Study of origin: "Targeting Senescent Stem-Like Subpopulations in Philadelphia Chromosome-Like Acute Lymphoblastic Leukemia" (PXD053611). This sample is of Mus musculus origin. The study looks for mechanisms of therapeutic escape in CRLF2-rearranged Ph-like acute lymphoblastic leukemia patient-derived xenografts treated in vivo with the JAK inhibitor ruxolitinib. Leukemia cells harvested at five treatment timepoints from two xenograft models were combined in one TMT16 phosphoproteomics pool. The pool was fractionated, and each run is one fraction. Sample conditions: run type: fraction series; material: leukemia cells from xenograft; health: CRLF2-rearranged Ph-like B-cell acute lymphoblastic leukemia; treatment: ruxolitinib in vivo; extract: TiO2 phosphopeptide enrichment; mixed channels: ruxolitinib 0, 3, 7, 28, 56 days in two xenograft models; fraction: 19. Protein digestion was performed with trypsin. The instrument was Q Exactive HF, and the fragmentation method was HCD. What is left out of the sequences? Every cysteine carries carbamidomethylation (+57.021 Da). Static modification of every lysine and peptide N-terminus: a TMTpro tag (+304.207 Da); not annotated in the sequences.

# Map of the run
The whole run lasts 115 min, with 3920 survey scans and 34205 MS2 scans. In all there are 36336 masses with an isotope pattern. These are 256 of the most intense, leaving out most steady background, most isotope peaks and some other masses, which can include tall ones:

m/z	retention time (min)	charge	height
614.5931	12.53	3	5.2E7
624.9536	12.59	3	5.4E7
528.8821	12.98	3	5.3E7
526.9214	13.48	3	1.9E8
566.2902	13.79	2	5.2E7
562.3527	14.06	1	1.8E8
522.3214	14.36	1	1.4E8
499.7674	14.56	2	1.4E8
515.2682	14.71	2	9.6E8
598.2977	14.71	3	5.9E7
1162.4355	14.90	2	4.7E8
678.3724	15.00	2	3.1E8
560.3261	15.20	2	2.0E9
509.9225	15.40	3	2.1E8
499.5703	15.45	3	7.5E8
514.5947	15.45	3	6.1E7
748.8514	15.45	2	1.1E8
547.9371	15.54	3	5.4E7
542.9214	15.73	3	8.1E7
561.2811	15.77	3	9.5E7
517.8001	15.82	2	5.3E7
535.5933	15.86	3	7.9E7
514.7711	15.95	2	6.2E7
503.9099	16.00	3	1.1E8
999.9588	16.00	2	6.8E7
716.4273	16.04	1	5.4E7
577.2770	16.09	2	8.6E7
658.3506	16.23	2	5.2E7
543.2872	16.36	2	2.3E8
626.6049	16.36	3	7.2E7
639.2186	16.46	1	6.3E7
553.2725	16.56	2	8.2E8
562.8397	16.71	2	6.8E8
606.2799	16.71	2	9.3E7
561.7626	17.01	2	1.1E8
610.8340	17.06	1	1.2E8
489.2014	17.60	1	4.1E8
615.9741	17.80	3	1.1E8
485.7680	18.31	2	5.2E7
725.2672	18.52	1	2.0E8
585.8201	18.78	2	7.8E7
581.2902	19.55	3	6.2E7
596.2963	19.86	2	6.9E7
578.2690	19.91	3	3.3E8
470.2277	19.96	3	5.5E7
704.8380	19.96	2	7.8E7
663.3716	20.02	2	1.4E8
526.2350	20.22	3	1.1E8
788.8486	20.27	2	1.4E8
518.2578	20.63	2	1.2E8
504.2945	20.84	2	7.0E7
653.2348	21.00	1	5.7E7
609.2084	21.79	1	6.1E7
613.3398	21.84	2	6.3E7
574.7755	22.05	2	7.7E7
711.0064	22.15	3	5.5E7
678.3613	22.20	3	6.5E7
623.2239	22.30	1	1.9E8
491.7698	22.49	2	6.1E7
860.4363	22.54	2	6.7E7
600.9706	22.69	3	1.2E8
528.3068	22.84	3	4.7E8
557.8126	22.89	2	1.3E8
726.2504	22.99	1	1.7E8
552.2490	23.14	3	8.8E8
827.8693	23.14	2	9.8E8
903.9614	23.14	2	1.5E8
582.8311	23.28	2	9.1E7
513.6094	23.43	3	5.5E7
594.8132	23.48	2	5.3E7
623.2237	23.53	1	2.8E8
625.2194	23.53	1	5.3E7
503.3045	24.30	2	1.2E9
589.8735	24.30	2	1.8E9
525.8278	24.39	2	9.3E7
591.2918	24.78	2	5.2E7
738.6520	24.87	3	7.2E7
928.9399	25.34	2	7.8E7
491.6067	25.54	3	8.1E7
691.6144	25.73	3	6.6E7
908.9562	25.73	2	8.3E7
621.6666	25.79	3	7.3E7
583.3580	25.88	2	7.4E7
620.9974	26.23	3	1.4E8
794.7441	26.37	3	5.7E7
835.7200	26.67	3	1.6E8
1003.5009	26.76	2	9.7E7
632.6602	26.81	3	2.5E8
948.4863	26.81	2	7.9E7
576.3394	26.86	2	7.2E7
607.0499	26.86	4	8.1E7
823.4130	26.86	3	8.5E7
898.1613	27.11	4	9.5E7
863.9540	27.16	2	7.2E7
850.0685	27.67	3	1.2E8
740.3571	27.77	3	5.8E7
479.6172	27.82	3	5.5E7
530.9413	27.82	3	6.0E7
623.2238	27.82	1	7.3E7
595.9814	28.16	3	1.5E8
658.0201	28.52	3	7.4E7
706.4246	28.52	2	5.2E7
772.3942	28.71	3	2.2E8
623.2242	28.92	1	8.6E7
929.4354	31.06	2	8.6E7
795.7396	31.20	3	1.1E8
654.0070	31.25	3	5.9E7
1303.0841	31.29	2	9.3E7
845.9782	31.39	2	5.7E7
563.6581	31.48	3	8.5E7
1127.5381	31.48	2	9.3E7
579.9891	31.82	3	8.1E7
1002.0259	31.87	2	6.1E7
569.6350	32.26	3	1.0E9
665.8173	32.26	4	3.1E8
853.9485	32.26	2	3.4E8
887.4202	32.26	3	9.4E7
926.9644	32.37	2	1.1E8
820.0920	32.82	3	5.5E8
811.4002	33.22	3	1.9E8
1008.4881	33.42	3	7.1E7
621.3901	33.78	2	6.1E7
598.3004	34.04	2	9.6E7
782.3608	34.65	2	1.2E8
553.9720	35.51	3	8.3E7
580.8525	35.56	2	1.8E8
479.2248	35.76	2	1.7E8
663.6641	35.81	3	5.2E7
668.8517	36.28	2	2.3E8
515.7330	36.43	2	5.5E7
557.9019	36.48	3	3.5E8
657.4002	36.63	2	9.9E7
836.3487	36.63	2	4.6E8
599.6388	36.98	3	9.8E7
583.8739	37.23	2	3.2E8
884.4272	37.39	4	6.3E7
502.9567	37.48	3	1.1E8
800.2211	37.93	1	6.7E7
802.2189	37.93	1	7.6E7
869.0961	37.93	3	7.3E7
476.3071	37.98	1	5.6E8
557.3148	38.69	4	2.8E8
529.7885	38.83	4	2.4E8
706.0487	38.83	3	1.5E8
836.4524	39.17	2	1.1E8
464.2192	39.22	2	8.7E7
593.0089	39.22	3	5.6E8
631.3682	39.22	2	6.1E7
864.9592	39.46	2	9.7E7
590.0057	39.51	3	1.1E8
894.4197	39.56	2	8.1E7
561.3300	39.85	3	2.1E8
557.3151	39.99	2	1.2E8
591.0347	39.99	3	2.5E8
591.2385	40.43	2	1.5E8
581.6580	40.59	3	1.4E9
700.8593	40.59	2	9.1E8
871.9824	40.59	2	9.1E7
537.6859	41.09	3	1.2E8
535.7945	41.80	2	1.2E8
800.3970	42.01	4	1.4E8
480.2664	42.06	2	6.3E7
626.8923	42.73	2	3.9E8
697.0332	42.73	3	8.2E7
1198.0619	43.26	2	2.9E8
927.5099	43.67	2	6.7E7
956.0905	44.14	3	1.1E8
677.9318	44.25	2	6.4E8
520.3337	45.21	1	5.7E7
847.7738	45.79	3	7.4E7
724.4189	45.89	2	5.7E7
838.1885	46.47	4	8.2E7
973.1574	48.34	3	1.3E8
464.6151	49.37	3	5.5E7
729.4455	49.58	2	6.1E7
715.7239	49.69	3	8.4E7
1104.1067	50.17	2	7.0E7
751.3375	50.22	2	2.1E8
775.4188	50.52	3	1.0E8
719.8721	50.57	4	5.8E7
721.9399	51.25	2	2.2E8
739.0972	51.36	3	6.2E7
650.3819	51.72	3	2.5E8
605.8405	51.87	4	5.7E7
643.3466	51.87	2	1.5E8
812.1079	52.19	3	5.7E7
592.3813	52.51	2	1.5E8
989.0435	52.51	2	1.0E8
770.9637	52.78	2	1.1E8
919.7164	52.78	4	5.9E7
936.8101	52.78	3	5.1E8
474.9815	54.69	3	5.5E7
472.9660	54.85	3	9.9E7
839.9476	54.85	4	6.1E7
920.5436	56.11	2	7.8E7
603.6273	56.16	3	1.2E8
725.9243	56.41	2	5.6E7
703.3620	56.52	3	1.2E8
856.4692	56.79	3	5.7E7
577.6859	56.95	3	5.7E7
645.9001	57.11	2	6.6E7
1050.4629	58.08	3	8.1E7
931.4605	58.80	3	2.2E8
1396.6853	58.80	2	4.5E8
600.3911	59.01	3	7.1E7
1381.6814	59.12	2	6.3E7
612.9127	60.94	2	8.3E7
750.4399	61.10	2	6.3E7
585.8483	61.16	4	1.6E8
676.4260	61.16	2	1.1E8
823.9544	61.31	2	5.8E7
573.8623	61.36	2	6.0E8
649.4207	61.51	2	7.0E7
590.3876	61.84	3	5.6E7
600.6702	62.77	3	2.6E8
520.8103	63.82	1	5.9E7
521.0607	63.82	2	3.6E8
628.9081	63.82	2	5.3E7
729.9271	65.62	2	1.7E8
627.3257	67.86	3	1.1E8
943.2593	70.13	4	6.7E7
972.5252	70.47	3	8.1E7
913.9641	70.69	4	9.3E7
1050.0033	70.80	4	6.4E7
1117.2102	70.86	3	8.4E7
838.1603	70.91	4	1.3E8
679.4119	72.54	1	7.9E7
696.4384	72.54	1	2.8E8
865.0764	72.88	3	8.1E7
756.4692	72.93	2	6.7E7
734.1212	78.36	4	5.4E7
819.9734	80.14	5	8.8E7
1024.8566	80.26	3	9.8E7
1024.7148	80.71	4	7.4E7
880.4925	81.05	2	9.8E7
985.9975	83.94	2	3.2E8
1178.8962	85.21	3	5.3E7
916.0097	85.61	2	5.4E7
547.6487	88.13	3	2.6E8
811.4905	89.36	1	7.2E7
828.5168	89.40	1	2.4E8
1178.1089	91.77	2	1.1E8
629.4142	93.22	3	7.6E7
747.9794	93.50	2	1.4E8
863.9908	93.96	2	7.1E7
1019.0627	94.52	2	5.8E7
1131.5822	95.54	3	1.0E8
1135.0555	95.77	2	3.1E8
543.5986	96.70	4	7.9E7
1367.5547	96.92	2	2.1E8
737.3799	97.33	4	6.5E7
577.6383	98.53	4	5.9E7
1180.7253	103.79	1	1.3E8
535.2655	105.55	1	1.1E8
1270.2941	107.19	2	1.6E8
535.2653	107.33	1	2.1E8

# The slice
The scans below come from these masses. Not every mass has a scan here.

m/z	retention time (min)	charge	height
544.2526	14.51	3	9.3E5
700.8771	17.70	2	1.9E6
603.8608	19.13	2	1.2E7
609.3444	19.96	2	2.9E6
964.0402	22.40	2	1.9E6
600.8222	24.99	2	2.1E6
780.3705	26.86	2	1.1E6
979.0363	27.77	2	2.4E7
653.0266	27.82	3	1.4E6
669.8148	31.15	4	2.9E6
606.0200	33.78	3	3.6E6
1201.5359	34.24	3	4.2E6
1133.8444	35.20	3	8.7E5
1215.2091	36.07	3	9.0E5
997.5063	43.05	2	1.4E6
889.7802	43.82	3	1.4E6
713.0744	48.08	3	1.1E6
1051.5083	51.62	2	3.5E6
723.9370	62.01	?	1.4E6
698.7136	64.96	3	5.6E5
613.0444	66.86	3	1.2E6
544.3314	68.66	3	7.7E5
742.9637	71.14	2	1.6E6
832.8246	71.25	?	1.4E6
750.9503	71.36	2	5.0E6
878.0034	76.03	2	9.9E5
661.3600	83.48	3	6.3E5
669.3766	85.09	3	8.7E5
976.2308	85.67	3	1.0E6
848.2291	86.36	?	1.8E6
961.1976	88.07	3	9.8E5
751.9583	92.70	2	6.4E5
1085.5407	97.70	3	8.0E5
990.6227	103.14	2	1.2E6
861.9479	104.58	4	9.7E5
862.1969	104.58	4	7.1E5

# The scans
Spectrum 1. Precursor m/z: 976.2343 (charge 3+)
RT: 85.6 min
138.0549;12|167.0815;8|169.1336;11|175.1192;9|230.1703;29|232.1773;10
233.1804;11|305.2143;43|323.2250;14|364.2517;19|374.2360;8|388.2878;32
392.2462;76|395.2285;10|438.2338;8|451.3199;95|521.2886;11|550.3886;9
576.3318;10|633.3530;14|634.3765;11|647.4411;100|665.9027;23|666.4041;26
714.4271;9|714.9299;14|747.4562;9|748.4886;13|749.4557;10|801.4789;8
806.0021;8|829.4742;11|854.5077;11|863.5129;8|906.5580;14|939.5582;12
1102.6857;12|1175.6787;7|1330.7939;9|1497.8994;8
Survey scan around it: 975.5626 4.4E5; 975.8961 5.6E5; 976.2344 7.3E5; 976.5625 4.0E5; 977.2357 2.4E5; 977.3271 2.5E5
Best match: SPSGPVKS(+79.97)PPLSPVGTTPVK with an M+2 precursor - almost certain
Identified fragments: {"305.21": "whole tag", "364.25": "a(1)", "392.25": "b(1)", "395.23": "int(PPLS)", "438.23": "int(PSGPV)", "451.32": "y(1)", "550.39": "y(2)", "576.33": "b(3)", "633.35": "b(4)", "647.44": "y(3)", "665.90": "b(8)-H3PO4 2+", "666.40": "b(8)-H3PO4 2+ 13C", "714.43": "b(9)-H3PO4 2+", "714.93": "b(9)-H3PO4 2+ 13C", "748.49": "y(4)", "801.48": "a(6)", "829.47": "b(6)", "906.56": "y(6)", "1102.69": "y(8)", "1330.79": "b(8)-H3PO4"}

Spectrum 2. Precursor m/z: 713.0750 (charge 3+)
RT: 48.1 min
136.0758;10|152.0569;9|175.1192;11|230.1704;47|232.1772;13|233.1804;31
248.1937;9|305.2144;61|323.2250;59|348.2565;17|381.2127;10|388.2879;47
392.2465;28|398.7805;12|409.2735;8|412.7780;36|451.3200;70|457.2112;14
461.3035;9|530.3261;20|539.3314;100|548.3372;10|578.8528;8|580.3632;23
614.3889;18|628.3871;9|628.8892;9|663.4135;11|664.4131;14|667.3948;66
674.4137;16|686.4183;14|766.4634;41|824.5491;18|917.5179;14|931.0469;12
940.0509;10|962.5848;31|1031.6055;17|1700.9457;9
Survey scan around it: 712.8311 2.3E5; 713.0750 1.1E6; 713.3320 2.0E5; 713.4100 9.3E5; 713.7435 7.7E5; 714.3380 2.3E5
Best match: SKPSS(+79.97)PVVSEK - highly likely; alternatively SKPS(+79.97)SPVVSEK - less likely
Same sequence; the site is what is uncertain.
Identified fragments for the leading candidate: {"305.21": "whole tag", "392.25": "b(1)", "412.78": "b(2) 2+", "451.32": "y(1)", "461.30": "b(3) 2+", "539.33": "b(5)-H3PO4 2+", "580.36": "y(2)", "667.39": "y(3)", "766.46": "y(4)", "824.55": "b(2)", "962.58": "y(6)", "1031.61": "y(7)-H3PO4"}

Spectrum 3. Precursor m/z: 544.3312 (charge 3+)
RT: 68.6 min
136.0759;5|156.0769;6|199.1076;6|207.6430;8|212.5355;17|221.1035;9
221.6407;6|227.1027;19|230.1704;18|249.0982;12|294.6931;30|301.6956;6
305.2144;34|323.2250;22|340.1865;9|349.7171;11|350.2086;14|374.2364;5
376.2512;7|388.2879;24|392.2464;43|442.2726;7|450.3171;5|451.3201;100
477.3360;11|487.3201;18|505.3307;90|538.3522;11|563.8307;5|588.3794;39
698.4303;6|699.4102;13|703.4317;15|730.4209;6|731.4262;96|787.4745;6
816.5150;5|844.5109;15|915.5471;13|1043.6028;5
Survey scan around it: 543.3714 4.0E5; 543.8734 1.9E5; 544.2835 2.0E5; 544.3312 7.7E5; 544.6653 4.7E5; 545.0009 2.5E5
Best match: SLPELAQHK - almost certain
Identified fragments: {"199.11": "int(PE-CO)", "227.10": "int(PE)", "294.69": "y(2) 2+", "305.21": "whole tag", "340.19": "int(LPE)", "350.21": "y(3)-NH3 2+", "392.25": "b(1)", "442.27": "y(5)-NH3 2+", "451.32": "y(1)", "477.34": "a(2)", "487.32": "b(2)-H2O", "505.33": "b(2)", "563.83": "y(7) 2+", "588.38": "y(2)", "698.43": "y(3)-H2O", "699.41": "y(3)-NH3", "703.43": "a(4)", "731.43": "b(4)", "787.47": "y(4)", "816.52": "a(5)", "844.51": "b(5)", "915.55": "b(6)", "1043.60": "b(7)"}

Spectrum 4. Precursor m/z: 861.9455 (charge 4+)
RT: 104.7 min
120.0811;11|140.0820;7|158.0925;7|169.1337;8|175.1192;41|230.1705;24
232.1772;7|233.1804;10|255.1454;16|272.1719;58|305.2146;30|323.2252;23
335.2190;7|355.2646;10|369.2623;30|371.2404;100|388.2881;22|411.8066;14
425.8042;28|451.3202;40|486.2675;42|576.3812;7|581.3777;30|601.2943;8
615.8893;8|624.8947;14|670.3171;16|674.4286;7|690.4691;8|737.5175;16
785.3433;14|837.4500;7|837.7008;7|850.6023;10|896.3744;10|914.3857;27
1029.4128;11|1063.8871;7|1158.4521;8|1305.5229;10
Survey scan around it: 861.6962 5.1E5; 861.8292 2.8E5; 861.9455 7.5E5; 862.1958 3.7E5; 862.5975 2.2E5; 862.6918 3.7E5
Best match: KLPVDSVFNKFEDEDS(+79.97)DDVPR with an M+1 precursor - almost certain
Identified fragments: {"120.08": "imm. F", "158.09": "y(1)-NH3", "175.12": "y(1)", "255.15": "y(2)-NH3", "272.17": "y(2)", "305.21": "whole tag", "369.26": "b(1) 2+", "371.24": "y(3)", "425.80": "b(2) 2+", "486.27": "y(4)", "581.38": "b(5) 2+", "601.29": "y(5)", "615.89": "b(6)-H2O 2+", "624.89": "b(6) 2+", "670.32": "y(6)-H3PO4", "674.43": "b(7) 2+", "737.52": "b(1)", "785.34": "y(7)-H3PO4", "850.60": "b(2)", "914.39": "y(8)-H3PO4", "1029.41": "y(9)-H3PO4", "1158.45": "y(10)-H3PO4", "1305.52": "y(11)-H3PO4"}

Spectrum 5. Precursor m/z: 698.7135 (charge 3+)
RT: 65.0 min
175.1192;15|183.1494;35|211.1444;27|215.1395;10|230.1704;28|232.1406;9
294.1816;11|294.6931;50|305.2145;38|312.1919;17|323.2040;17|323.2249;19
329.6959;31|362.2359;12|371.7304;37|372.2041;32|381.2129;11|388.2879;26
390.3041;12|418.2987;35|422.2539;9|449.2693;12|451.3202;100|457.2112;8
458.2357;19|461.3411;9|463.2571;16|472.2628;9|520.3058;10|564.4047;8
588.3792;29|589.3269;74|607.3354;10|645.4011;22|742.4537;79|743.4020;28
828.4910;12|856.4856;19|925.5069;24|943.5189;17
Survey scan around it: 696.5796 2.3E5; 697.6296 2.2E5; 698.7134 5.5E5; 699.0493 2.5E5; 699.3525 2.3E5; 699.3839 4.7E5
Best match: GSAS(+79.97)PGLSPLTPGHK - highly likely
Identified fragments: {"183.15": "int(PL-CO)", "211.14": "int(PL)", "215.14": "int(LT)", "294.18": "int(PLT-H2O)", "294.69": "y(2) 2+", "305.21": "whole tag", "312.19": "int(PLT)", "323.20": "y(3) 2+", "362.24": "b(1)", "371.73": "y(4) 2+", "422.25": "y(5) 2+", "449.27": "b(2)", "451.32": "y(1)", "520.31": "b(3)", "588.38": "y(2)", "589.33": "b(4)-H3PO4", "645.40": "y(3)", "742.45": "y(4)", "743.40": "b(6)-H3PO4", "856.49": "b(7)-H3PO4", "943.52": "b(8)-H3PO4"}

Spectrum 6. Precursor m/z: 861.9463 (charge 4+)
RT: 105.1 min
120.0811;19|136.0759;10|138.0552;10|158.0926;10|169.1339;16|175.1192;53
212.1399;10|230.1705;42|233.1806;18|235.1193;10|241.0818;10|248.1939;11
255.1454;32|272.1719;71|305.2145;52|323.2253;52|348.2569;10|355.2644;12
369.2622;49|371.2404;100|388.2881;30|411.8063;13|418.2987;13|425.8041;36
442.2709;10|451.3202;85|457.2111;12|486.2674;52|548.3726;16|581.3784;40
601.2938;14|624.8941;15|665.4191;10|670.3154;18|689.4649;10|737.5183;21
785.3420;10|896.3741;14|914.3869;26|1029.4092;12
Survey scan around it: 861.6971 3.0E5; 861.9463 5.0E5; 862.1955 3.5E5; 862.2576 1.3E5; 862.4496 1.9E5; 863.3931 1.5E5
Best match: KLPVDSVFNKFEDEDS(+79.97)DDVPR with an M+1 precursor - almost certain
Identified fragments: {"120.08": "imm. F", "158.09": "y(1)-NH3", "175.12": "y(1)", "255.15": "y(2)-NH3", "272.17": "y(2)", "305.21": "whole tag", "369.26": "b(1) 2+", "371.24": "y(3)", "425.80": "b(2) 2+", "486.27": "y(4)", "581.38": "b(5) 2+", "601.29": "y(5)", "624.89": "b(6) 2+", "665.42": "b(7)-H2O 2+", "670.32": "y(6)-H3PO4", "737.52": "b(1)", "785.34": "y(7)-H3PO4", "914.39": "y(8)-H3PO4", "1029.41": "y(9)-H3PO4"}

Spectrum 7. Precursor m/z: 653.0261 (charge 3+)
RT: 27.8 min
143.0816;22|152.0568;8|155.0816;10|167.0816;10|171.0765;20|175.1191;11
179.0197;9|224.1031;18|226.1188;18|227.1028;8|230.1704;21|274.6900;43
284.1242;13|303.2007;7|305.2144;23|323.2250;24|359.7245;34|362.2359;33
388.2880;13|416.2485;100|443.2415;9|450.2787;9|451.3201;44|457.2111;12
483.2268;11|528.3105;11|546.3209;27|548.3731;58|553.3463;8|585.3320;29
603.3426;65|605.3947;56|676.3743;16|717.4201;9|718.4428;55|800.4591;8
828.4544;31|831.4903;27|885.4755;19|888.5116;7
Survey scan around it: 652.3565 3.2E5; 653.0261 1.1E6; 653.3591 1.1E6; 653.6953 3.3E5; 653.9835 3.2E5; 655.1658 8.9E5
Best match: GPSGPQGPSGP(+15.99)P(+15.99)GPK - highly likely
Identified fragments: {"143.08": "int(GP(+15.99)-CO)", "155.08": "int(GP)", "171.08": "int(GP(+15.99))", "226.12": "int(PQ)", "227.10": "int(P(+15.99)P(+15.99))", "274.69": "y(2) 2+", "284.12": "int(GP(+15.99)P(+15.99))", "303.20": "y(3) 2+", "305.21": "whole tag", "359.72": "y(4) 2+", "362.24": "b(1)", "416.25": "y(5) 2+", "451.32": "y(1)", "528.31": "b(3)-H2O", "546.32": "b(3)", "548.37": "y(2)", "585.33": "b(4)-H2O", "603.34": "b(4)", "605.39": "y(3)", "718.44": "y(4)", "800.46": "a(6)", "828.45": "b(6)", "831.49": "y(5)", "885.48": "b(7)", "888.51": "y(6)"}

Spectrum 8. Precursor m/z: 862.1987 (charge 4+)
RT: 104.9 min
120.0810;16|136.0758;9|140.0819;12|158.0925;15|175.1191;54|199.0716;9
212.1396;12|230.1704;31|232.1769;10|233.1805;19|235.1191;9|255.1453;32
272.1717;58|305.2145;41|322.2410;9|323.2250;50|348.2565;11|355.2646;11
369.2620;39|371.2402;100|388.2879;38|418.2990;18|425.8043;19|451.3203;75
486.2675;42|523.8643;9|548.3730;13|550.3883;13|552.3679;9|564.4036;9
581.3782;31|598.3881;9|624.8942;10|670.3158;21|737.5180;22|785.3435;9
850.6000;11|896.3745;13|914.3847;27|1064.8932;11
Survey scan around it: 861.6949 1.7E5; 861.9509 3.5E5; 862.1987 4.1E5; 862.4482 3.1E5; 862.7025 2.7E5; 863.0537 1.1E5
Best match: KLPVDSVFNKFEDEDS(+79.97)DDVPR with an M+2 precursor - highly likely
Identified fragments: {"120.08": "imm. F", "158.09": "y(1)-NH3", "175.12": "y(1)", "255.15": "y(2)-NH3", "272.17": "y(2)", "305.21": "whole tag", "369.26": "b(1) 2+", "371.24": "y(3)", "425.80": "b(2) 2+", "486.27": "y(4)", "523.86": "b(4) 2+", "581.38": "b(5) 2+", "624.89": "b(6) 2+", "670.32": "y(6)-H3PO4", "737.52": "b(1)", "785.34": "y(7)-H3PO4", "850.60": "b(2)", "914.38": "y(8)-H3PO4"}

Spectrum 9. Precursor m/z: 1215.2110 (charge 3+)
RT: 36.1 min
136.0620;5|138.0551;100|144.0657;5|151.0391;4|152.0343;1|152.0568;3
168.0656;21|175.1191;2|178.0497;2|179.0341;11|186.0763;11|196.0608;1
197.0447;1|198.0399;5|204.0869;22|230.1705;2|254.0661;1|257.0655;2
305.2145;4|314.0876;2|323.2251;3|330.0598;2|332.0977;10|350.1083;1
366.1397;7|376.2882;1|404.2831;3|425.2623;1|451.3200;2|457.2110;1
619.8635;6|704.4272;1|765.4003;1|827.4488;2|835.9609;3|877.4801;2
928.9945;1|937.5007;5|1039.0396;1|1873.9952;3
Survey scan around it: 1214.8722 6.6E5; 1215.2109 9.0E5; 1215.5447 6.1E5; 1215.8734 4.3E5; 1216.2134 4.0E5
Best match: VVNSTTGPGEHLR plus an N-glycan near 1972 Da; its composition is open, taking the precursor as the M+1 isotope peak - highly likely
Identified fragments: {"138.06": "HexNAc fragment oxonium", "144.07": "HexNAc fragment oxonium", "168.07": "HexNAc-2H2O oxonium", "175.12": "y(1)", "186.08": "HexNAc-H2O oxonium", "204.09": "HexNAc oxonium", "305.21": "whole tag", "366.14": "HexHexNAc oxonium", "376.29": "a(1)", "404.28": "b(1)", "425.26": "y(3)", "704.43": "b(4)", "765.40": "y(7)", "835.96": "Y0 2+", "937.50": "Y1 2+", "1039.04": "Y2 2+", "1874.00": "Y1"}

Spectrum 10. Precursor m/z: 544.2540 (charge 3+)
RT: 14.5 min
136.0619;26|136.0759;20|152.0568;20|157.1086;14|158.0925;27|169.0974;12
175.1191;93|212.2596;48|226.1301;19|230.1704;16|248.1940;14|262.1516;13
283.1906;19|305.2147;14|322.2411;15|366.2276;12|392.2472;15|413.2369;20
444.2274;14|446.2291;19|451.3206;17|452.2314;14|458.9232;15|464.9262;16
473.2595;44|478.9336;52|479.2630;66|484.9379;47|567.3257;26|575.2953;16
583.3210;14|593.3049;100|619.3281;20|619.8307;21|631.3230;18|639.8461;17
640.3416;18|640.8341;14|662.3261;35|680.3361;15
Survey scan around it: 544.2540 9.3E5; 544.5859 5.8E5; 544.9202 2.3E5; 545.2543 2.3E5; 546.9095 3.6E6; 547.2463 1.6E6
Best match: SRS(+79.97)RS(+79.97)PAYSR - more likely than not; alternatively S(+79.97)RSRS(+79.97)PAYSR - less likely
Same sequence; the site is what is uncertain.
Identified fragments for the leading candidate: {"136.08": "imm. Y", "157.11": "y(1)-H2O", "158.09": "y(1)-NH3", "175.12": "y(1)", "262.15": "y(2)", "305.21": "whole tag", "392.25": "b(1)", "575.30": "y(5)-H2O", "593.30": "y(5)", "662.33": "y(6)-H3PO4"}

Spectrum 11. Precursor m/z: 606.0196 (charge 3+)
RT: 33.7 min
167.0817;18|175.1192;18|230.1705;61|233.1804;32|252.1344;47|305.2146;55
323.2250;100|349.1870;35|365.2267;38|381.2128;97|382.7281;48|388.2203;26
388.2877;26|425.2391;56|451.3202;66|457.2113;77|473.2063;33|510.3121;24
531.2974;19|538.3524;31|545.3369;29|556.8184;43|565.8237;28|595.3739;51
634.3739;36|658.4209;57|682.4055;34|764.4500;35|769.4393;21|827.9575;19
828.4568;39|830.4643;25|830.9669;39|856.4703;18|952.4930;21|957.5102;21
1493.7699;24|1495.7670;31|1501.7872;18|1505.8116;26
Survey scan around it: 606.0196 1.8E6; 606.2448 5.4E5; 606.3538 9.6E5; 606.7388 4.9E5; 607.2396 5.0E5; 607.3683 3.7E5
Best match: RTLPSTSSSGSK - almost certain
Identified fragments: {"305.21": "whole tag", "451.32": "y(1)", "538.35": "y(2)", "545.34": "b(2)-NH3", "595.37": "y(3)", "658.42": "b(3)-NH3", "682.41": "y(4)", "769.44": "y(5)", "856.47": "y(6)", "957.51": "y(7)"}

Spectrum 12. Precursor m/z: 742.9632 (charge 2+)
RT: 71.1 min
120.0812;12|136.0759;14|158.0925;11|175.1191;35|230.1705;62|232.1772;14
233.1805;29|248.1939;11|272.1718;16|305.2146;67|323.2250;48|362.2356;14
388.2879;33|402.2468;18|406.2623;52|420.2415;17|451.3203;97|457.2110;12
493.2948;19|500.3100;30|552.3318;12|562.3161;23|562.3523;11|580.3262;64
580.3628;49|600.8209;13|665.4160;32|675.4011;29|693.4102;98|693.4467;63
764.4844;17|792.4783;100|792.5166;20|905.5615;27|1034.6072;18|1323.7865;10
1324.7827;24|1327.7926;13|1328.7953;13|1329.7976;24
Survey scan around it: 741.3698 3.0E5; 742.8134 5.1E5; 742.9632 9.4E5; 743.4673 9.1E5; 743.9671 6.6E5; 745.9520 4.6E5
Best match: TSSLVLEK - almost certain
Identified fragments: {"305.21": "whole tag", "406.26": "b(1)", "451.32": "y(1)", "493.29": "b(2)", "552.33": "a(3)", "562.32": "b(3)-H2O", "562.35": "y(2)-H2O", "580.33": "b(3)", "580.36": "y(2)", "665.42": "a(4)", "675.40": "b(4)-H2O", "693.41": "b(4)", "693.45": "y(3)", "764.48": "a(5)", "792.48": "b(5)", "792.52": "y(4)", "905.56": "b(6)", "1034.61": "b(7)"}

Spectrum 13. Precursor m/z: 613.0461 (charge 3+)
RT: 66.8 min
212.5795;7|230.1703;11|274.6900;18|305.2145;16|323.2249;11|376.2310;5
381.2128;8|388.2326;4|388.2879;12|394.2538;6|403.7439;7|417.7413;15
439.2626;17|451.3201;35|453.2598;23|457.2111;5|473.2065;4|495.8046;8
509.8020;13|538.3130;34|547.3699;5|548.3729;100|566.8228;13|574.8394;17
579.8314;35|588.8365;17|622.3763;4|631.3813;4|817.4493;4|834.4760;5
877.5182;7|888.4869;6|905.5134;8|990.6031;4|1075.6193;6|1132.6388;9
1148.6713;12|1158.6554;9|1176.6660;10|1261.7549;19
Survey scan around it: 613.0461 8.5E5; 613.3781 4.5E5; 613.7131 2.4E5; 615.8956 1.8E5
Best match: RASSQALGTIPK - almost certain
Identified fragments: {"274.69": "y(2) 2+", "305.21": "whole tag", "417.74": "b(5) 2+", "451.32": "y(1)", "453.26": "b(6) 2+", "509.80": "b(7) 2+", "538.31": "b(8) 2+", "548.37": "y(2)", "579.83": "b(9)-H2O 2+", "588.84": "b(9) 2+", "817.45": "b(5)-NH3", "834.48": "b(5)", "877.52": "a(6)", "888.49": "b(6)-NH3", "905.51": "b(6)", "1075.62": "b(8)", "1148.67": "a(9)", "1158.66": "b(9)-H2O", "1176.67": "b(9)"}

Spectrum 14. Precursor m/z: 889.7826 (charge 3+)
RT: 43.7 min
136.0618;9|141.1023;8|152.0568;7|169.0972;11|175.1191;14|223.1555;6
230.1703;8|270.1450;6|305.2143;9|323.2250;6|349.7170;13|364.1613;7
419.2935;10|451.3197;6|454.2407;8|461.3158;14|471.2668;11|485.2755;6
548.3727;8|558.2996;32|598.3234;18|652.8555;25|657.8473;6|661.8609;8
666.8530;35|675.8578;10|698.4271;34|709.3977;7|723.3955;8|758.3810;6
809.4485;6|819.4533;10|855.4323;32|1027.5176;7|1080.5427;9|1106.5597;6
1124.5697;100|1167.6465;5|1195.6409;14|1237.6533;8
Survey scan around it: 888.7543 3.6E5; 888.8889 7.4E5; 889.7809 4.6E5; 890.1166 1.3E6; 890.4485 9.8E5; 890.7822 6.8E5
Best match: RPAS(+79.97)PSSPEHLPATPAESPAQR - almost certain
Identified fragments: {"141.10": "int(PA-CO)", "169.10": "int(PA)", "175.12": "y(1)", "270.15": "int(PAT)", "305.21": "whole tag", "349.72": "b(4)-H3PO4 2+", "364.16": "int(PEH)", "454.24": "y(4)-NH3", "461.32": "b(1)", "471.27": "y(4)", "485.28": "b(7)-H3PO4 2+", "558.30": "y(5)", "598.32": "b(9)-H3PO4 2+", "666.85": "b(10)-H3PO4 2+", "698.43": "b(4)-H3PO4", "723.40": "b(11)-H3PO4 2+", "758.38": "y(7)", "855.43": "y(8)", "1027.52": "y(10)", "1106.56": "y(11)-H2O", "1124.57": "y(11)", "1195.64": "b(9)-H3PO4", "1237.65": "y(12)"}

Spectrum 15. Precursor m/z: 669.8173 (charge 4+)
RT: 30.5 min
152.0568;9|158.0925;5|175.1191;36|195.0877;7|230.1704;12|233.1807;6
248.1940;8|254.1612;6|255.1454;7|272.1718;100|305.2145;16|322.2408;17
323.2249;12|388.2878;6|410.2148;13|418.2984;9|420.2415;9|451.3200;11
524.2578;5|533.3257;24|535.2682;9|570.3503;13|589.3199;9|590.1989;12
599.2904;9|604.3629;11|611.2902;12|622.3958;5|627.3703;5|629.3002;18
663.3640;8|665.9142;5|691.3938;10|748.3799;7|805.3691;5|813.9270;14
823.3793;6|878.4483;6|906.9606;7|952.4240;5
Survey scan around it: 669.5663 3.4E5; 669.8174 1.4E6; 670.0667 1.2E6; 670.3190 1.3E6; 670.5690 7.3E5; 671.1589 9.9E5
Best match: no peptide assigned

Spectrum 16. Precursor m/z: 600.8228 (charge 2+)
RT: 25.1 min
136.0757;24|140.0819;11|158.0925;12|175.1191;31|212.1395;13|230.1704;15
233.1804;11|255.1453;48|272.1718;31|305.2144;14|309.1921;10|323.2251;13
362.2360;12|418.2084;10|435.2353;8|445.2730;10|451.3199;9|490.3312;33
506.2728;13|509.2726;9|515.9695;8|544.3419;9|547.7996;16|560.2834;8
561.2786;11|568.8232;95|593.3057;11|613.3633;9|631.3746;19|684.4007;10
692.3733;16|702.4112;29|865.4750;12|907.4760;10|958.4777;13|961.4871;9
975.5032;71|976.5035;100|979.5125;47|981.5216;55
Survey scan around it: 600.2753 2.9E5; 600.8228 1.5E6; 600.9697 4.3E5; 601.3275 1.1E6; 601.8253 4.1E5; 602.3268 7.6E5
Best match: GM(+15.99)VSAYPR - almost certain
Identified fragments: {"136.08": "imm. Y", "158.09": "y(1)-NH3", "175.12": "y(1)", "255.15": "y(2)-NH3", "272.17": "y(2)", "305.21": "whole tag", "362.24": "b(1)", "418.21": "y(3)-NH3", "435.24": "y(3)", "445.27": "b(2)-CH4SO", "506.27": "y(4)", "509.27": "b(2)", "544.34": "b(3)-CH4SO", "568.82": "p-CH4SO 2+", "593.31": "y(5)", "631.37": "b(4)-CH4SO", "692.37": "y(6)", "702.41": "b(5)-CH4SO", "865.48": "b(6)-CH4SO"}

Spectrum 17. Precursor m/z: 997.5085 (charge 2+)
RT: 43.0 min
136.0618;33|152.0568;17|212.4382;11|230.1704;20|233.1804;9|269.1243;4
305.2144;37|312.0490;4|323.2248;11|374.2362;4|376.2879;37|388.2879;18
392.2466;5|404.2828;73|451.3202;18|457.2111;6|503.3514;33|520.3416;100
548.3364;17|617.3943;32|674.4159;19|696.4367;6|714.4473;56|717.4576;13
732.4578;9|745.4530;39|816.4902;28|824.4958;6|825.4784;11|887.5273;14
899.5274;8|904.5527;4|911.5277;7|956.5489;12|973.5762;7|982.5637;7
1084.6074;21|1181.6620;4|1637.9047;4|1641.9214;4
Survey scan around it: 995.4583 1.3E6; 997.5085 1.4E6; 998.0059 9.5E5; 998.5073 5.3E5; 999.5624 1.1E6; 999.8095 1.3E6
Best match: VVNGAAAS(+79.97)QPPS(+79.97)K - almost certain
Identified fragments: {"305.21": "whole tag", "376.29": "a(1)", "404.28": "b(1)", "451.32": "y(1)", "503.35": "b(2)", "520.34": "y(2)-H3PO4", "617.39": "b(3)", "674.42": "b(4)", "714.45": "y(4)-H3PO4", "717.46": "a(5)", "745.45": "b(5)", "816.49": "b(6)", "887.53": "b(7)", "956.55": "b(8)-H3PO4", "1084.61": "b(9)-H3PO4", "1181.66": "b(10)-H3PO4"}

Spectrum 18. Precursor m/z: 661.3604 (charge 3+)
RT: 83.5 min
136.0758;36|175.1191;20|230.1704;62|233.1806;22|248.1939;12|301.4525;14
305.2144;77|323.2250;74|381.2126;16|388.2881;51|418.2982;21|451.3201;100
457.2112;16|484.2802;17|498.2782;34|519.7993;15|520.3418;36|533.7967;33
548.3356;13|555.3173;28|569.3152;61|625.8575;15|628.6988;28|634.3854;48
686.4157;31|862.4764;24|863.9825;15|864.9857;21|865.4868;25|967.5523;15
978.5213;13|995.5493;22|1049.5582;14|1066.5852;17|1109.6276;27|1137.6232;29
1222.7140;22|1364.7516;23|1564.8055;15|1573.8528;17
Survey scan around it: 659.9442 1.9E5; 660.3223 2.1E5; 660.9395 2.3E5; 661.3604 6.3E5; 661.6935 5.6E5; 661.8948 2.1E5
Best match: LREYEAALNS(+79.97)K - almost certain
Identified fragments: {"136.08": "imm. Y", "305.21": "whole tag", "418.30": "b(1)", "451.32": "y(1)", "498.28": "b(5) 2+", "520.34": "y(2)-H3PO4", "533.80": "b(6) 2+", "569.32": "b(7) 2+", "625.86": "b(8) 2+", "628.70": "p-H3PO4 3+", "634.39": "y(3)-H3PO4", "686.42": "b(3)-NH3", "967.55": "a(5)", "978.52": "b(5)-NH3", "995.55": "b(5)", "1049.56": "b(6)-NH3", "1066.59": "b(6)", "1109.63": "a(7)", "1137.62": "b(7)", "1364.75": "b(9)"}

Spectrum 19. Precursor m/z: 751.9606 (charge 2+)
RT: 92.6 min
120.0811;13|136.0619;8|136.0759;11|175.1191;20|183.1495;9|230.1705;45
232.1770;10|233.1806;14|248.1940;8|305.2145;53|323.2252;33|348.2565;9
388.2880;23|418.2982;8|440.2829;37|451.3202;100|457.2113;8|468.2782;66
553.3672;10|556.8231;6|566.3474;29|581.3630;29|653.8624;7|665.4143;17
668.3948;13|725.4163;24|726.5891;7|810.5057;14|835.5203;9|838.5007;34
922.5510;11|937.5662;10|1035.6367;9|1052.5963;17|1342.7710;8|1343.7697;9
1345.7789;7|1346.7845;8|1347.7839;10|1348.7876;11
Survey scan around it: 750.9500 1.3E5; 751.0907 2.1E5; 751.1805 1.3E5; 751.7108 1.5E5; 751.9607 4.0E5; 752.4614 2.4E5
Best match: YLSGLVDK - almost certain
Identified fragments: {"136.08": "imm. Y", "305.21": "whole tag", "440.28": "a(1)", "451.32": "y(1)", "468.28": "b(1)", "553.37": "a(2)", "566.35": "y(2)", "581.36": "b(2)", "665.41": "y(3)", "668.39": "b(3)", "725.42": "b(4)", "810.51": "a(5)", "835.52": "y(5)", "838.50": "b(5)", "922.55": "y(6)", "937.57": "b(6)", "1035.64": "y(7)", "1052.60": "b(7)"}

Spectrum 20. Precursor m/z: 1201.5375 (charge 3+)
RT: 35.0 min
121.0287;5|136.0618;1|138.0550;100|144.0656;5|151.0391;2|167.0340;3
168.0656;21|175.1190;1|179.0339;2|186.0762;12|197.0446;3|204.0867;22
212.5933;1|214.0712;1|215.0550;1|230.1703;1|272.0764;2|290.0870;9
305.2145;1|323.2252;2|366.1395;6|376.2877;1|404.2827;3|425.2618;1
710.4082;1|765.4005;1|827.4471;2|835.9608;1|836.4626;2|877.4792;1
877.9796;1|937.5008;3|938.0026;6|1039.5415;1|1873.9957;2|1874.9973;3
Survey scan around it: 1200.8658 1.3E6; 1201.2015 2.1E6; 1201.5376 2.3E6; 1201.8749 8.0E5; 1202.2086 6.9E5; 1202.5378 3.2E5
Best match: VVNSTTGPGEHLR carrying about 1931 Da of N-glycan of unsettled composition, taking the precursor as the M+1 isotope peak - highly likely
Identified fragments: {"138.06": "HexNAc fragment oxonium", "144.07": "HexNAc fragment oxonium", "168.07": "HexNAc-2H2O oxonium", "175.12": "y(1)", "186.08": "HexNAc-H2O oxonium", "204.09": "HexNAc oxonium", "305.21": "whole tag", "366.14": "HexHexNAc oxonium", "376.29": "a(1)", "404.28": "b(1)", "425.26": "y(3)", "765.40": "y(7)", "835.96": "Y0 2+", "836.46": "Y0 2+ 13C", "937.50": "Y1 2+", "938.00": "Y1 2+ 13C", "1874.00": "Y1", "1875.00": "Y1 13C"}

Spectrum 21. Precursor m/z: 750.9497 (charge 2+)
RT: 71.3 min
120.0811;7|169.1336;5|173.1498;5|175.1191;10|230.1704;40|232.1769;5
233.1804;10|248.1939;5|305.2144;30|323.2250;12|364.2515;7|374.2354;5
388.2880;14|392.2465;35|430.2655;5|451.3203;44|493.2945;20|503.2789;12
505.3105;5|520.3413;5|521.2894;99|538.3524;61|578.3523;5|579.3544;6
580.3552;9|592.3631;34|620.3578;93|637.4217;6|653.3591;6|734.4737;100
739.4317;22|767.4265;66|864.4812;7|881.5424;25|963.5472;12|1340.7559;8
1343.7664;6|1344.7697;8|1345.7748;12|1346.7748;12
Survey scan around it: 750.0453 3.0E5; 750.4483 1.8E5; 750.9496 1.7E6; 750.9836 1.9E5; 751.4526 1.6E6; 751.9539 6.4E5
Best match: SEVFPVSK - almost certain
Identified fragments: {"120.08": "imm. F", "305.21": "whole tag", "364.25": "a(1)", "392.25": "b(1)", "451.32": "y(1)", "493.29": "a(2)", "503.28": "b(2)-H2O", "520.34": "y(2)-H2O", "521.29": "b(2)", "538.35": "y(2)", "592.36": "a(3)", "620.36": "b(3)", "637.42": "y(3)", "734.47": "y(4)", "739.43": "a(4)", "767.43": "b(4)", "864.48": "b(5)", "881.54": "y(5)", "963.55": "b(6)"}

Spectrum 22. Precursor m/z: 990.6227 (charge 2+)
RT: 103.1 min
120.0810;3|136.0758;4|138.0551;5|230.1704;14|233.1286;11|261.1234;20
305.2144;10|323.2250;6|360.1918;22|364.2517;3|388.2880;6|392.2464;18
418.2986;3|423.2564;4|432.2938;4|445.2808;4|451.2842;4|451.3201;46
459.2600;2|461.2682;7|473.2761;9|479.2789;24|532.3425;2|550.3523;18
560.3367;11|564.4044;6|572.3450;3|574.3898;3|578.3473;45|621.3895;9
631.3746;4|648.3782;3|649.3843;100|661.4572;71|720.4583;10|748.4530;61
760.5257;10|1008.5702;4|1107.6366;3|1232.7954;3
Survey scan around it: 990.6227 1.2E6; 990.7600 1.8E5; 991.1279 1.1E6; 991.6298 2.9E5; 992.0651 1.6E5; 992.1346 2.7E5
Best match: SSVAVPYVIVPLK - almost certain
Identified fragments: {"136.08": "imm. Y", "233.13": "int(PY-CO)", "261.12": "int(PY)", "305.21": "whole tag", "360.19": "int(VPY)", "364.25": "a(1)", "392.25": "b(1)", "451.28": "a(2)", "451.32": "y(1)", "459.26": "int(VPYV)", "461.27": "b(2)-H2O", "473.28": "int(PYVI)", "479.28": "b(2)", "550.35": "a(3)", "560.34": "b(3)-H2O", "564.40": "y(2)", "572.35": "int(PYVIV)", "578.35": "b(3)", "621.39": "a(4)", "631.37": "b(4)-H2O", "649.38": "b(4)", "661.46": "y(3)", "720.46": "a(5)", "748.45": "b(5)", "760.53": "y(4)", "1008.57": "b(7)", "1107.64": "b(8)", "1232.80": "y(8)"}

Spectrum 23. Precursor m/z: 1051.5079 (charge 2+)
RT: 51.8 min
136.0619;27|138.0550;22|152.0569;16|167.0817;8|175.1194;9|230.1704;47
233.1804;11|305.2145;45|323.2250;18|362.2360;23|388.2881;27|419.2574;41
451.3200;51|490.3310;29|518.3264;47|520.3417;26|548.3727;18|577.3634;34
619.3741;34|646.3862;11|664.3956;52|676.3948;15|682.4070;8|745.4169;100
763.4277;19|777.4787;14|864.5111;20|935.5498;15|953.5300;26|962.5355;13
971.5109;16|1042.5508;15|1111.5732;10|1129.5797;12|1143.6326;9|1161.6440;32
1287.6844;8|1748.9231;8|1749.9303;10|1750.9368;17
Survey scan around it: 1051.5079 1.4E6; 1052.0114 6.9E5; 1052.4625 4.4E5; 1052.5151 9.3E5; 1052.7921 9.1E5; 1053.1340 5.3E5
Best match: GGVTGS(+79.97)PEASISGS(+79.97)K - almost certain
Identified fragments: {"305.21": "whole tag", "362.24": "b(1)", "419.26": "b(2)", "451.32": "y(1)", "490.33": "a(3)", "518.33": "b(3)", "520.34": "y(2)-H3PO4", "577.36": "y(3)-H3PO4", "619.37": "b(4)", "664.40": "y(4)-H3PO4", "676.39": "b(5)", "745.42": "b(6)-H3PO4", "777.48": "y(5)-H3PO4", "864.51": "y(6)-H3PO4", "935.55": "y(7)-H3PO4", "971.51": "b(8)-H3PO4", "1042.55": "b(9)-H3PO4", "1129.58": "b(10)-H3PO4", "1161.64": "y(9)-H3PO4"}

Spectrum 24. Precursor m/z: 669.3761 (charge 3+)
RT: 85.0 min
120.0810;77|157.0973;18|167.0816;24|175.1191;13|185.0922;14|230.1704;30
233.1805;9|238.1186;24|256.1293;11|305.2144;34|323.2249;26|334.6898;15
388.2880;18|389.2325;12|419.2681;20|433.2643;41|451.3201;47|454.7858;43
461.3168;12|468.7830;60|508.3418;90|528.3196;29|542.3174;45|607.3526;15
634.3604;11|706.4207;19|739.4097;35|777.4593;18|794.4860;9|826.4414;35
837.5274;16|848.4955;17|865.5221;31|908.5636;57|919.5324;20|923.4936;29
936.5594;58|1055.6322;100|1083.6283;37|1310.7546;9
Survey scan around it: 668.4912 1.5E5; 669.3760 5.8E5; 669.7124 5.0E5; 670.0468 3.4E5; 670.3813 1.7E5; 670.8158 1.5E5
Best match: RYVAAAFPSACGK - almost certain
Identified fragments: {"120.08": "imm. F", "157.10": "int(PS-CO)", "167.08": "int(PS-H2O)", "185.09": "int(PS)", "238.12": "int(PSA-H2O)", "256.13": "int(PSA)", "305.21": "whole tag", "334.69": "y(3) 2+", "389.23": "b(4)-NH3 2+", "433.26": "b(5) 2+", "451.32": "y(1)", "461.32": "b(1)", "468.78": "b(6) 2+", "508.34": "y(2)", "542.32": "b(7) 2+", "607.35": "b(2)-NH3", "634.36": "b(9) 2+", "706.42": "b(3)-NH3", "739.41": "y(4)", "777.46": "b(4)-NH3", "794.49": "b(4)", "826.44": "y(5)", "837.53": "a(5)", "848.50": "b(5)-NH3", "865.52": "b(5)", "908.56": "a(6)", "919.53": "b(6)-NH3", "923.49": "y(6)", "936.56": "b(6)", "1055.63": "a(7)", "1083.63": "b(7)"}

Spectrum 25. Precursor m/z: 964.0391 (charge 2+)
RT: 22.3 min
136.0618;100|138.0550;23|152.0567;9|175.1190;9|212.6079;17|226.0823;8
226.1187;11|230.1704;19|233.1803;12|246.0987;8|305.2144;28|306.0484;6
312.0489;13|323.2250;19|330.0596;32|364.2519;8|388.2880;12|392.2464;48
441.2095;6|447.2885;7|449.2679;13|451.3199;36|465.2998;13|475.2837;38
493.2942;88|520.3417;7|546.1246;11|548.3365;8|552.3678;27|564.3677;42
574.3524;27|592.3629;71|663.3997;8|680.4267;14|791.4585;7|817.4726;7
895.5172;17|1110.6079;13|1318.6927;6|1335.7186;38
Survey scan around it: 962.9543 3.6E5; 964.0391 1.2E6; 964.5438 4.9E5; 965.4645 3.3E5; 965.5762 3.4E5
Best match: STVPQSQSQQTK - almost certain
Identified fragments: {"226.12": "int(PQ)", "305.21": "whole tag", "364.25": "a(1)", "392.25": "b(1)", "441.21": "int(PQSQ)", "451.32": "y(1)", "465.30": "a(2)", "475.28": "b(2)-H2O", "493.29": "b(2)", "552.37": "y(2)", "564.37": "a(3)", "574.35": "b(3)-H2O", "592.36": "b(3)", "663.40": "y(3)-NH3", "680.43": "y(3)", "791.46": "y(4)-NH3", "817.47": "b(5)", "895.52": "y(5)", "1110.61": "y(7)", "1318.69": "y(9)-NH3", "1335.72": "y(9)"}

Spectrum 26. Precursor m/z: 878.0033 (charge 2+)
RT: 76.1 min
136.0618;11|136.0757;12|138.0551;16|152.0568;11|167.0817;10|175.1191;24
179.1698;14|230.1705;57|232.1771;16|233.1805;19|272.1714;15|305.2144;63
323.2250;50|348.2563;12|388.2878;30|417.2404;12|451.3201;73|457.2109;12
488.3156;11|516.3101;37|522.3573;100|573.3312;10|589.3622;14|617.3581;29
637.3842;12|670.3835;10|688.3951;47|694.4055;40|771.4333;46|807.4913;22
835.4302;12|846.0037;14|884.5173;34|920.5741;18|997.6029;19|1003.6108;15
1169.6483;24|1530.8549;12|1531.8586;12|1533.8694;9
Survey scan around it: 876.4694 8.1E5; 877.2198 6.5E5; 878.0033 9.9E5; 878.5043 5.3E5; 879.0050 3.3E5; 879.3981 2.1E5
Best match: PNTAM(+15.99)LLGDAK - almost certain
Identified fragments: {"305.21": "whole tag", "451.32": "y(1)", "488.32": "a(2)", "516.31": "b(2)", "522.36": "y(2)", "589.36": "a(3)", "617.36": "b(3)", "637.38": "y(3)", "670.38": "b(4)-H2O", "688.40": "b(4)", "694.41": "y(4)", "771.43": "b(5)-CH4SO", "807.49": "y(5)", "835.43": "b(5)", "846.00": "p-CH4SO 2+", "884.52": "b(6)-CH4SO", "920.57": "y(6)", "997.60": "b(7)-CH4SO", "1003.61": "y(7)-CH4SO", "1169.65": "b(9)-CH4SO"}

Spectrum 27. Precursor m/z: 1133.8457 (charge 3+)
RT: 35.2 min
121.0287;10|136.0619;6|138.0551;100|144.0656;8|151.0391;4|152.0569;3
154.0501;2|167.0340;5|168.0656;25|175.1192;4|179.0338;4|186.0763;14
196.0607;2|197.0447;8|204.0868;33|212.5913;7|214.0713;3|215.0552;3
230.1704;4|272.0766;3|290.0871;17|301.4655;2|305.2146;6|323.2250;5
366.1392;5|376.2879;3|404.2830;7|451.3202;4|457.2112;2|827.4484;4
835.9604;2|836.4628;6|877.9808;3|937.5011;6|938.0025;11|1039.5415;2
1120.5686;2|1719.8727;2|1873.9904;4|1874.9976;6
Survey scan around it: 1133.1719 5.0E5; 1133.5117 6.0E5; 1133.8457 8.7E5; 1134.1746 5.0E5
Best match: unassigned

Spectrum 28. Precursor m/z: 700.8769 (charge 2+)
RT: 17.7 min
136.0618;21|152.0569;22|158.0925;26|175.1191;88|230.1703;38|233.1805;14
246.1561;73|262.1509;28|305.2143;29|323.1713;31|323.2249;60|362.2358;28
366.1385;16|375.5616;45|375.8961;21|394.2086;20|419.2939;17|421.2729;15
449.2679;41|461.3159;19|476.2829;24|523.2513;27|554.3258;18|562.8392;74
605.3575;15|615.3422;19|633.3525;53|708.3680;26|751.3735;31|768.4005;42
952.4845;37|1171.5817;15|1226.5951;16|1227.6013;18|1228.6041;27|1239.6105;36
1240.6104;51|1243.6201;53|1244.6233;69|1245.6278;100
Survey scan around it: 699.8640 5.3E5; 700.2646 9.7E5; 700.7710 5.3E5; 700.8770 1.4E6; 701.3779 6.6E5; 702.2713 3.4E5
Best match: GSPSPPQAEAR - almost certain
Identified fragments: {"158.09": "y(1)-NH3", "175.12": "y(1)", "246.16": "y(2)", "305.21": "whole tag", "323.17": "int(PPQ)", "362.24": "b(1)", "394.21": "int(PPQA)", "421.27": "a(2)", "449.27": "b(2)", "523.25": "int(PPQAE)", "605.36": "a(4)", "615.34": "b(4)-H2O", "633.35": "b(4)", "751.37": "y(7)-NH3", "768.40": "y(7)", "952.48": "y(9)"}

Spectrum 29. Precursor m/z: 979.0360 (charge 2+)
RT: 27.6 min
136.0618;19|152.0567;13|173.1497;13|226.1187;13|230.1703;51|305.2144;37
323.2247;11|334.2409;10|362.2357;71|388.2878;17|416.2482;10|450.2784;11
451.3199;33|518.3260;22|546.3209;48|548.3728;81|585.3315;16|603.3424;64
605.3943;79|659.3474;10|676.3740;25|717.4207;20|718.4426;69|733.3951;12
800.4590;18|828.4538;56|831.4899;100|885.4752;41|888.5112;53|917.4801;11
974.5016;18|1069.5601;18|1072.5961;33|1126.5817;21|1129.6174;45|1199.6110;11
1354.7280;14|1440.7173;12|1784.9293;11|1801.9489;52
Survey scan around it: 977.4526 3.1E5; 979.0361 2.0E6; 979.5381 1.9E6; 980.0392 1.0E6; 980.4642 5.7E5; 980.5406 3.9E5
The same neutral mass as scan 7, at another charge and at about the same time. The peaks in common include that scan's b(6), b(7), y(1), y(2), y(3), y(4), y(5) and y(6).
Best match: GPSGPQGPSGP(+15.99)P(+15.99)GPK - highly likely
Identified fragments: {"226.12": "int(PQ)", "305.21": "whole tag", "334.24": "a(1)", "362.24": "b(1)", "451.32": "y(1)", "518.33": "a(3)", "546.32": "b(3)", "548.37": "y(2)", "585.33": "b(4)-H2O", "603.34": "b(4)", "605.39": "y(3)", "718.44": "y(4)", "800.46": "a(6)", "828.45": "b(6)", "831.49": "y(5)", "885.48": "b(7)", "888.51": "y(6)", "1069.56": "b(9)", "1072.60": "y(8)", "1126.58": "b(10)", "1129.62": "y(9)", "1354.73": "y(11)"}

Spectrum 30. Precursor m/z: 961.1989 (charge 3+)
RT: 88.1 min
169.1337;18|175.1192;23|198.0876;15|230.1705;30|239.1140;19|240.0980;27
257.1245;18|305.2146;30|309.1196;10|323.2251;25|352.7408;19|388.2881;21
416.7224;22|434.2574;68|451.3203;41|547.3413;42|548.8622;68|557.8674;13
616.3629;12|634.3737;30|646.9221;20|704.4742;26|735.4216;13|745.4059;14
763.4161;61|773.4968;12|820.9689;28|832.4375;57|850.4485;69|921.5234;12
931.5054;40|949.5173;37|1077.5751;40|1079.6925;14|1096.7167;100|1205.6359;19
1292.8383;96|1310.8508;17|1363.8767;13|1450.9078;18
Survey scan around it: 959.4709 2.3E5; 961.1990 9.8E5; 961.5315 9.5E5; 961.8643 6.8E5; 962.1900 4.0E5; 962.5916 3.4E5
Best match: ELSESVQQQSAPVPLIS(+79.97)PKR - almost certain
Identified fragments: {"175.12": "y(1)", "257.12": "int(QQ)", "305.21": "whole tag", "352.74": "y(3) 2+", "434.26": "b(1)", "547.34": "b(2)", "548.86": "y(7)-H3PO4 2+", "616.36": "b(3)-H2O", "634.37": "b(3)", "646.92": "y(9)-H3PO4 2+", "704.47": "y(3)", "735.42": "a(4)", "745.41": "b(4)-H2O", "763.42": "b(4)", "773.50": "y(4)-H3PO4", "832.44": "b(5)-H2O", "850.45": "b(5)", "921.52": "a(6)", "931.51": "b(6)-H2O", "949.52": "b(6)", "1077.58": "b(7)", "1096.72": "y(7)-H3PO4", "1205.64": "b(8)", "1292.84": "y(9)-H3PO4", "1363.88": "y(10)-H3PO4", "1450.91": "y(11)-H3PO4"}

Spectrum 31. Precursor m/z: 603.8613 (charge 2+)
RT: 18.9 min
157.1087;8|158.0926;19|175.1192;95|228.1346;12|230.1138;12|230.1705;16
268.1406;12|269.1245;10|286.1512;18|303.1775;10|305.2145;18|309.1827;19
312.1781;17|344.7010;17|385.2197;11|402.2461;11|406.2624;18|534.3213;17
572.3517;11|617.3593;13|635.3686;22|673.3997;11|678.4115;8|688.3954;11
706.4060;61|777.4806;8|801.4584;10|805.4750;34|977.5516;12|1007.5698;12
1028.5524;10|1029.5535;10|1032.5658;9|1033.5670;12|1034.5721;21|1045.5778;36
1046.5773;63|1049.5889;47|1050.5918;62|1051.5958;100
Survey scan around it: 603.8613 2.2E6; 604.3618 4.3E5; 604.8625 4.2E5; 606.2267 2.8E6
Best match: TQTAVVQR - almost certain
Identified fragments: {"157.11": "y(1)-H2O", "158.09": "y(1)-NH3", "175.12": "y(1)", "228.13": "int(VQ)", "230.11": "int(QT)", "286.15": "y(2)-NH3", "303.18": "y(2)", "305.21": "whole tag", "385.22": "y(3)-NH3", "402.25": "y(3)", "406.26": "b(1)", "534.32": "b(2)", "572.35": "y(5)", "617.36": "b(3)-H2O", "635.37": "b(3)", "673.40": "y(6)", "678.41": "a(4)", "688.40": "b(4)-H2O", "706.41": "b(4)", "777.48": "a(5)", "801.46": "y(7)", "805.48": "b(5)"}

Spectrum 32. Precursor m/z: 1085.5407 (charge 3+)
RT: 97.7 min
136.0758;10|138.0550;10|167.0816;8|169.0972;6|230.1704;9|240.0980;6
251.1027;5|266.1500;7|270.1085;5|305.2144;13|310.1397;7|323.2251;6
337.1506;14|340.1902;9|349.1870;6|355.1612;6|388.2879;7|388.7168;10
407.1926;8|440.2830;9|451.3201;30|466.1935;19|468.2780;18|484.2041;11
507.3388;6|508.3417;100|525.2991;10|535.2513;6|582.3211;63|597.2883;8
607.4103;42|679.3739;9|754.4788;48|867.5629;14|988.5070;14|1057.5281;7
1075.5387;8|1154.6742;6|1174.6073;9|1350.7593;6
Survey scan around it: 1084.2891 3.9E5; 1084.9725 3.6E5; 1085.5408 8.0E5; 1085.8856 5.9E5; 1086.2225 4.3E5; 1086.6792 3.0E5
Best match: YGGPPPDSVYSGQQPS(+79.97)VGTEIFVGK - about even; alternatively YGGPPPDSVYS(+79.97)GQQPSVGTEIFVGK - less likely; alternatively YGGPPPDSVY(+79.97)SGQQPSVGTEIFVGK - less likely
Same sequence; the site is what is uncertain.
Identified fragments for the leading candidate: {"136.08": "imm. Y", "251.10": "int(YS)", "305.21": "whole tag", "310.14": "int(PPD)", "349.19": "int(GPPP)", "407.19": "int(PPPD)", "440.28": "a(1)", "451.32": "y(1)", "468.28": "b(1)", "508.34": "y(2)", "525.30": "b(2)", "582.32": "b(3)", "607.41": "y(3)", "679.37": "b(4)", "754.48": "y(4)", "867.56": "y(5)", "988.51": "b(7)", "1057.53": "b(8)-H2O", "1075.54": "b(8)", "1154.67": "y(8)", "1174.61": "b(9)"}

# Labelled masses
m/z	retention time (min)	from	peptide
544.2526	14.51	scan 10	SRS(+79.97)RS(+79.97)PAYSR (site uncertain)
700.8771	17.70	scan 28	GSPSPPQAEAR
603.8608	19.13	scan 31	TQTAVVQR
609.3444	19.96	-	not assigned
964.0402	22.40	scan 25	STVPQSQSQQTK
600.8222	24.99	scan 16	GM(+15.99)VSAYPR
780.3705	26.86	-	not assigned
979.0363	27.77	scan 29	GPSGPQGPSGP(+15.99)P(+15.99)GPK
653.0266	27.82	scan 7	GPSGPQGPSGP(+15.99)P(+15.99)GPK
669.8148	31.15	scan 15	not assigned
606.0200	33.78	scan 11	RTLPSTSSSGSK
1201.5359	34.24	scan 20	VVNSTTGPGEHLR carrying about 1931 Da of N-glycan of unsettled composition, taking the precursor as the M+1 isotope peak
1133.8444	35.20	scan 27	not assigned
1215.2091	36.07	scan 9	VVNSTTGPGEHLR, glycosylated (about 1972 Da of glycan, composition uncertain), taking the precursor as the M+1 isotope peak
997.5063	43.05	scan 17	VVNGAAAS(+79.97)QPPS(+79.97)K
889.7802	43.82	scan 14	RPAS(+79.97)PSSPEHLPATPAESPAQR
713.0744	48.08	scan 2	SKPSS(+79.97)PVVSEK (site uncertain)
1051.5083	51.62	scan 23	GGVTGS(+79.97)PEASISGS(+79.97)K
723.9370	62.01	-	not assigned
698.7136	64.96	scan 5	GSAS(+79.97)PGLSPLTPGHK
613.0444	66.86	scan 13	RASSQALGTIPK
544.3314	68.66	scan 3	SLPELAQHK
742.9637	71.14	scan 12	TSSLVLEK
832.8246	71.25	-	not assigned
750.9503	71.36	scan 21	SEVFPVSK
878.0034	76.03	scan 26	PNTAM(+15.99)LLGDAK
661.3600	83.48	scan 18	LREYEAALNS(+79.97)K
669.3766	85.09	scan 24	RYVAAAFPSACGK
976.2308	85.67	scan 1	SPSGPVKS(+79.97)PPLSPVGTTPVK with an M+2 precursor
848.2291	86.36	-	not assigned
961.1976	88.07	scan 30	ELSESVQQQSAPVPLIS(+79.97)PKR
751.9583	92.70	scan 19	YLSGLVDK
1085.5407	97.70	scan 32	YGGPPPDSVYSGQQPS(+79.97)VGTEIFVGK (site uncertain)
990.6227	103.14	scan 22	SSVAVPYVIVPLK
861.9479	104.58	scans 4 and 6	KLPVDSVFNKFEDEDS(+79.97)DDVPR with an M+1 precursor
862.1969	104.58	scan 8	KLPVDSVFNKFEDEDS(+79.97)DDVPR with an M+2 precursor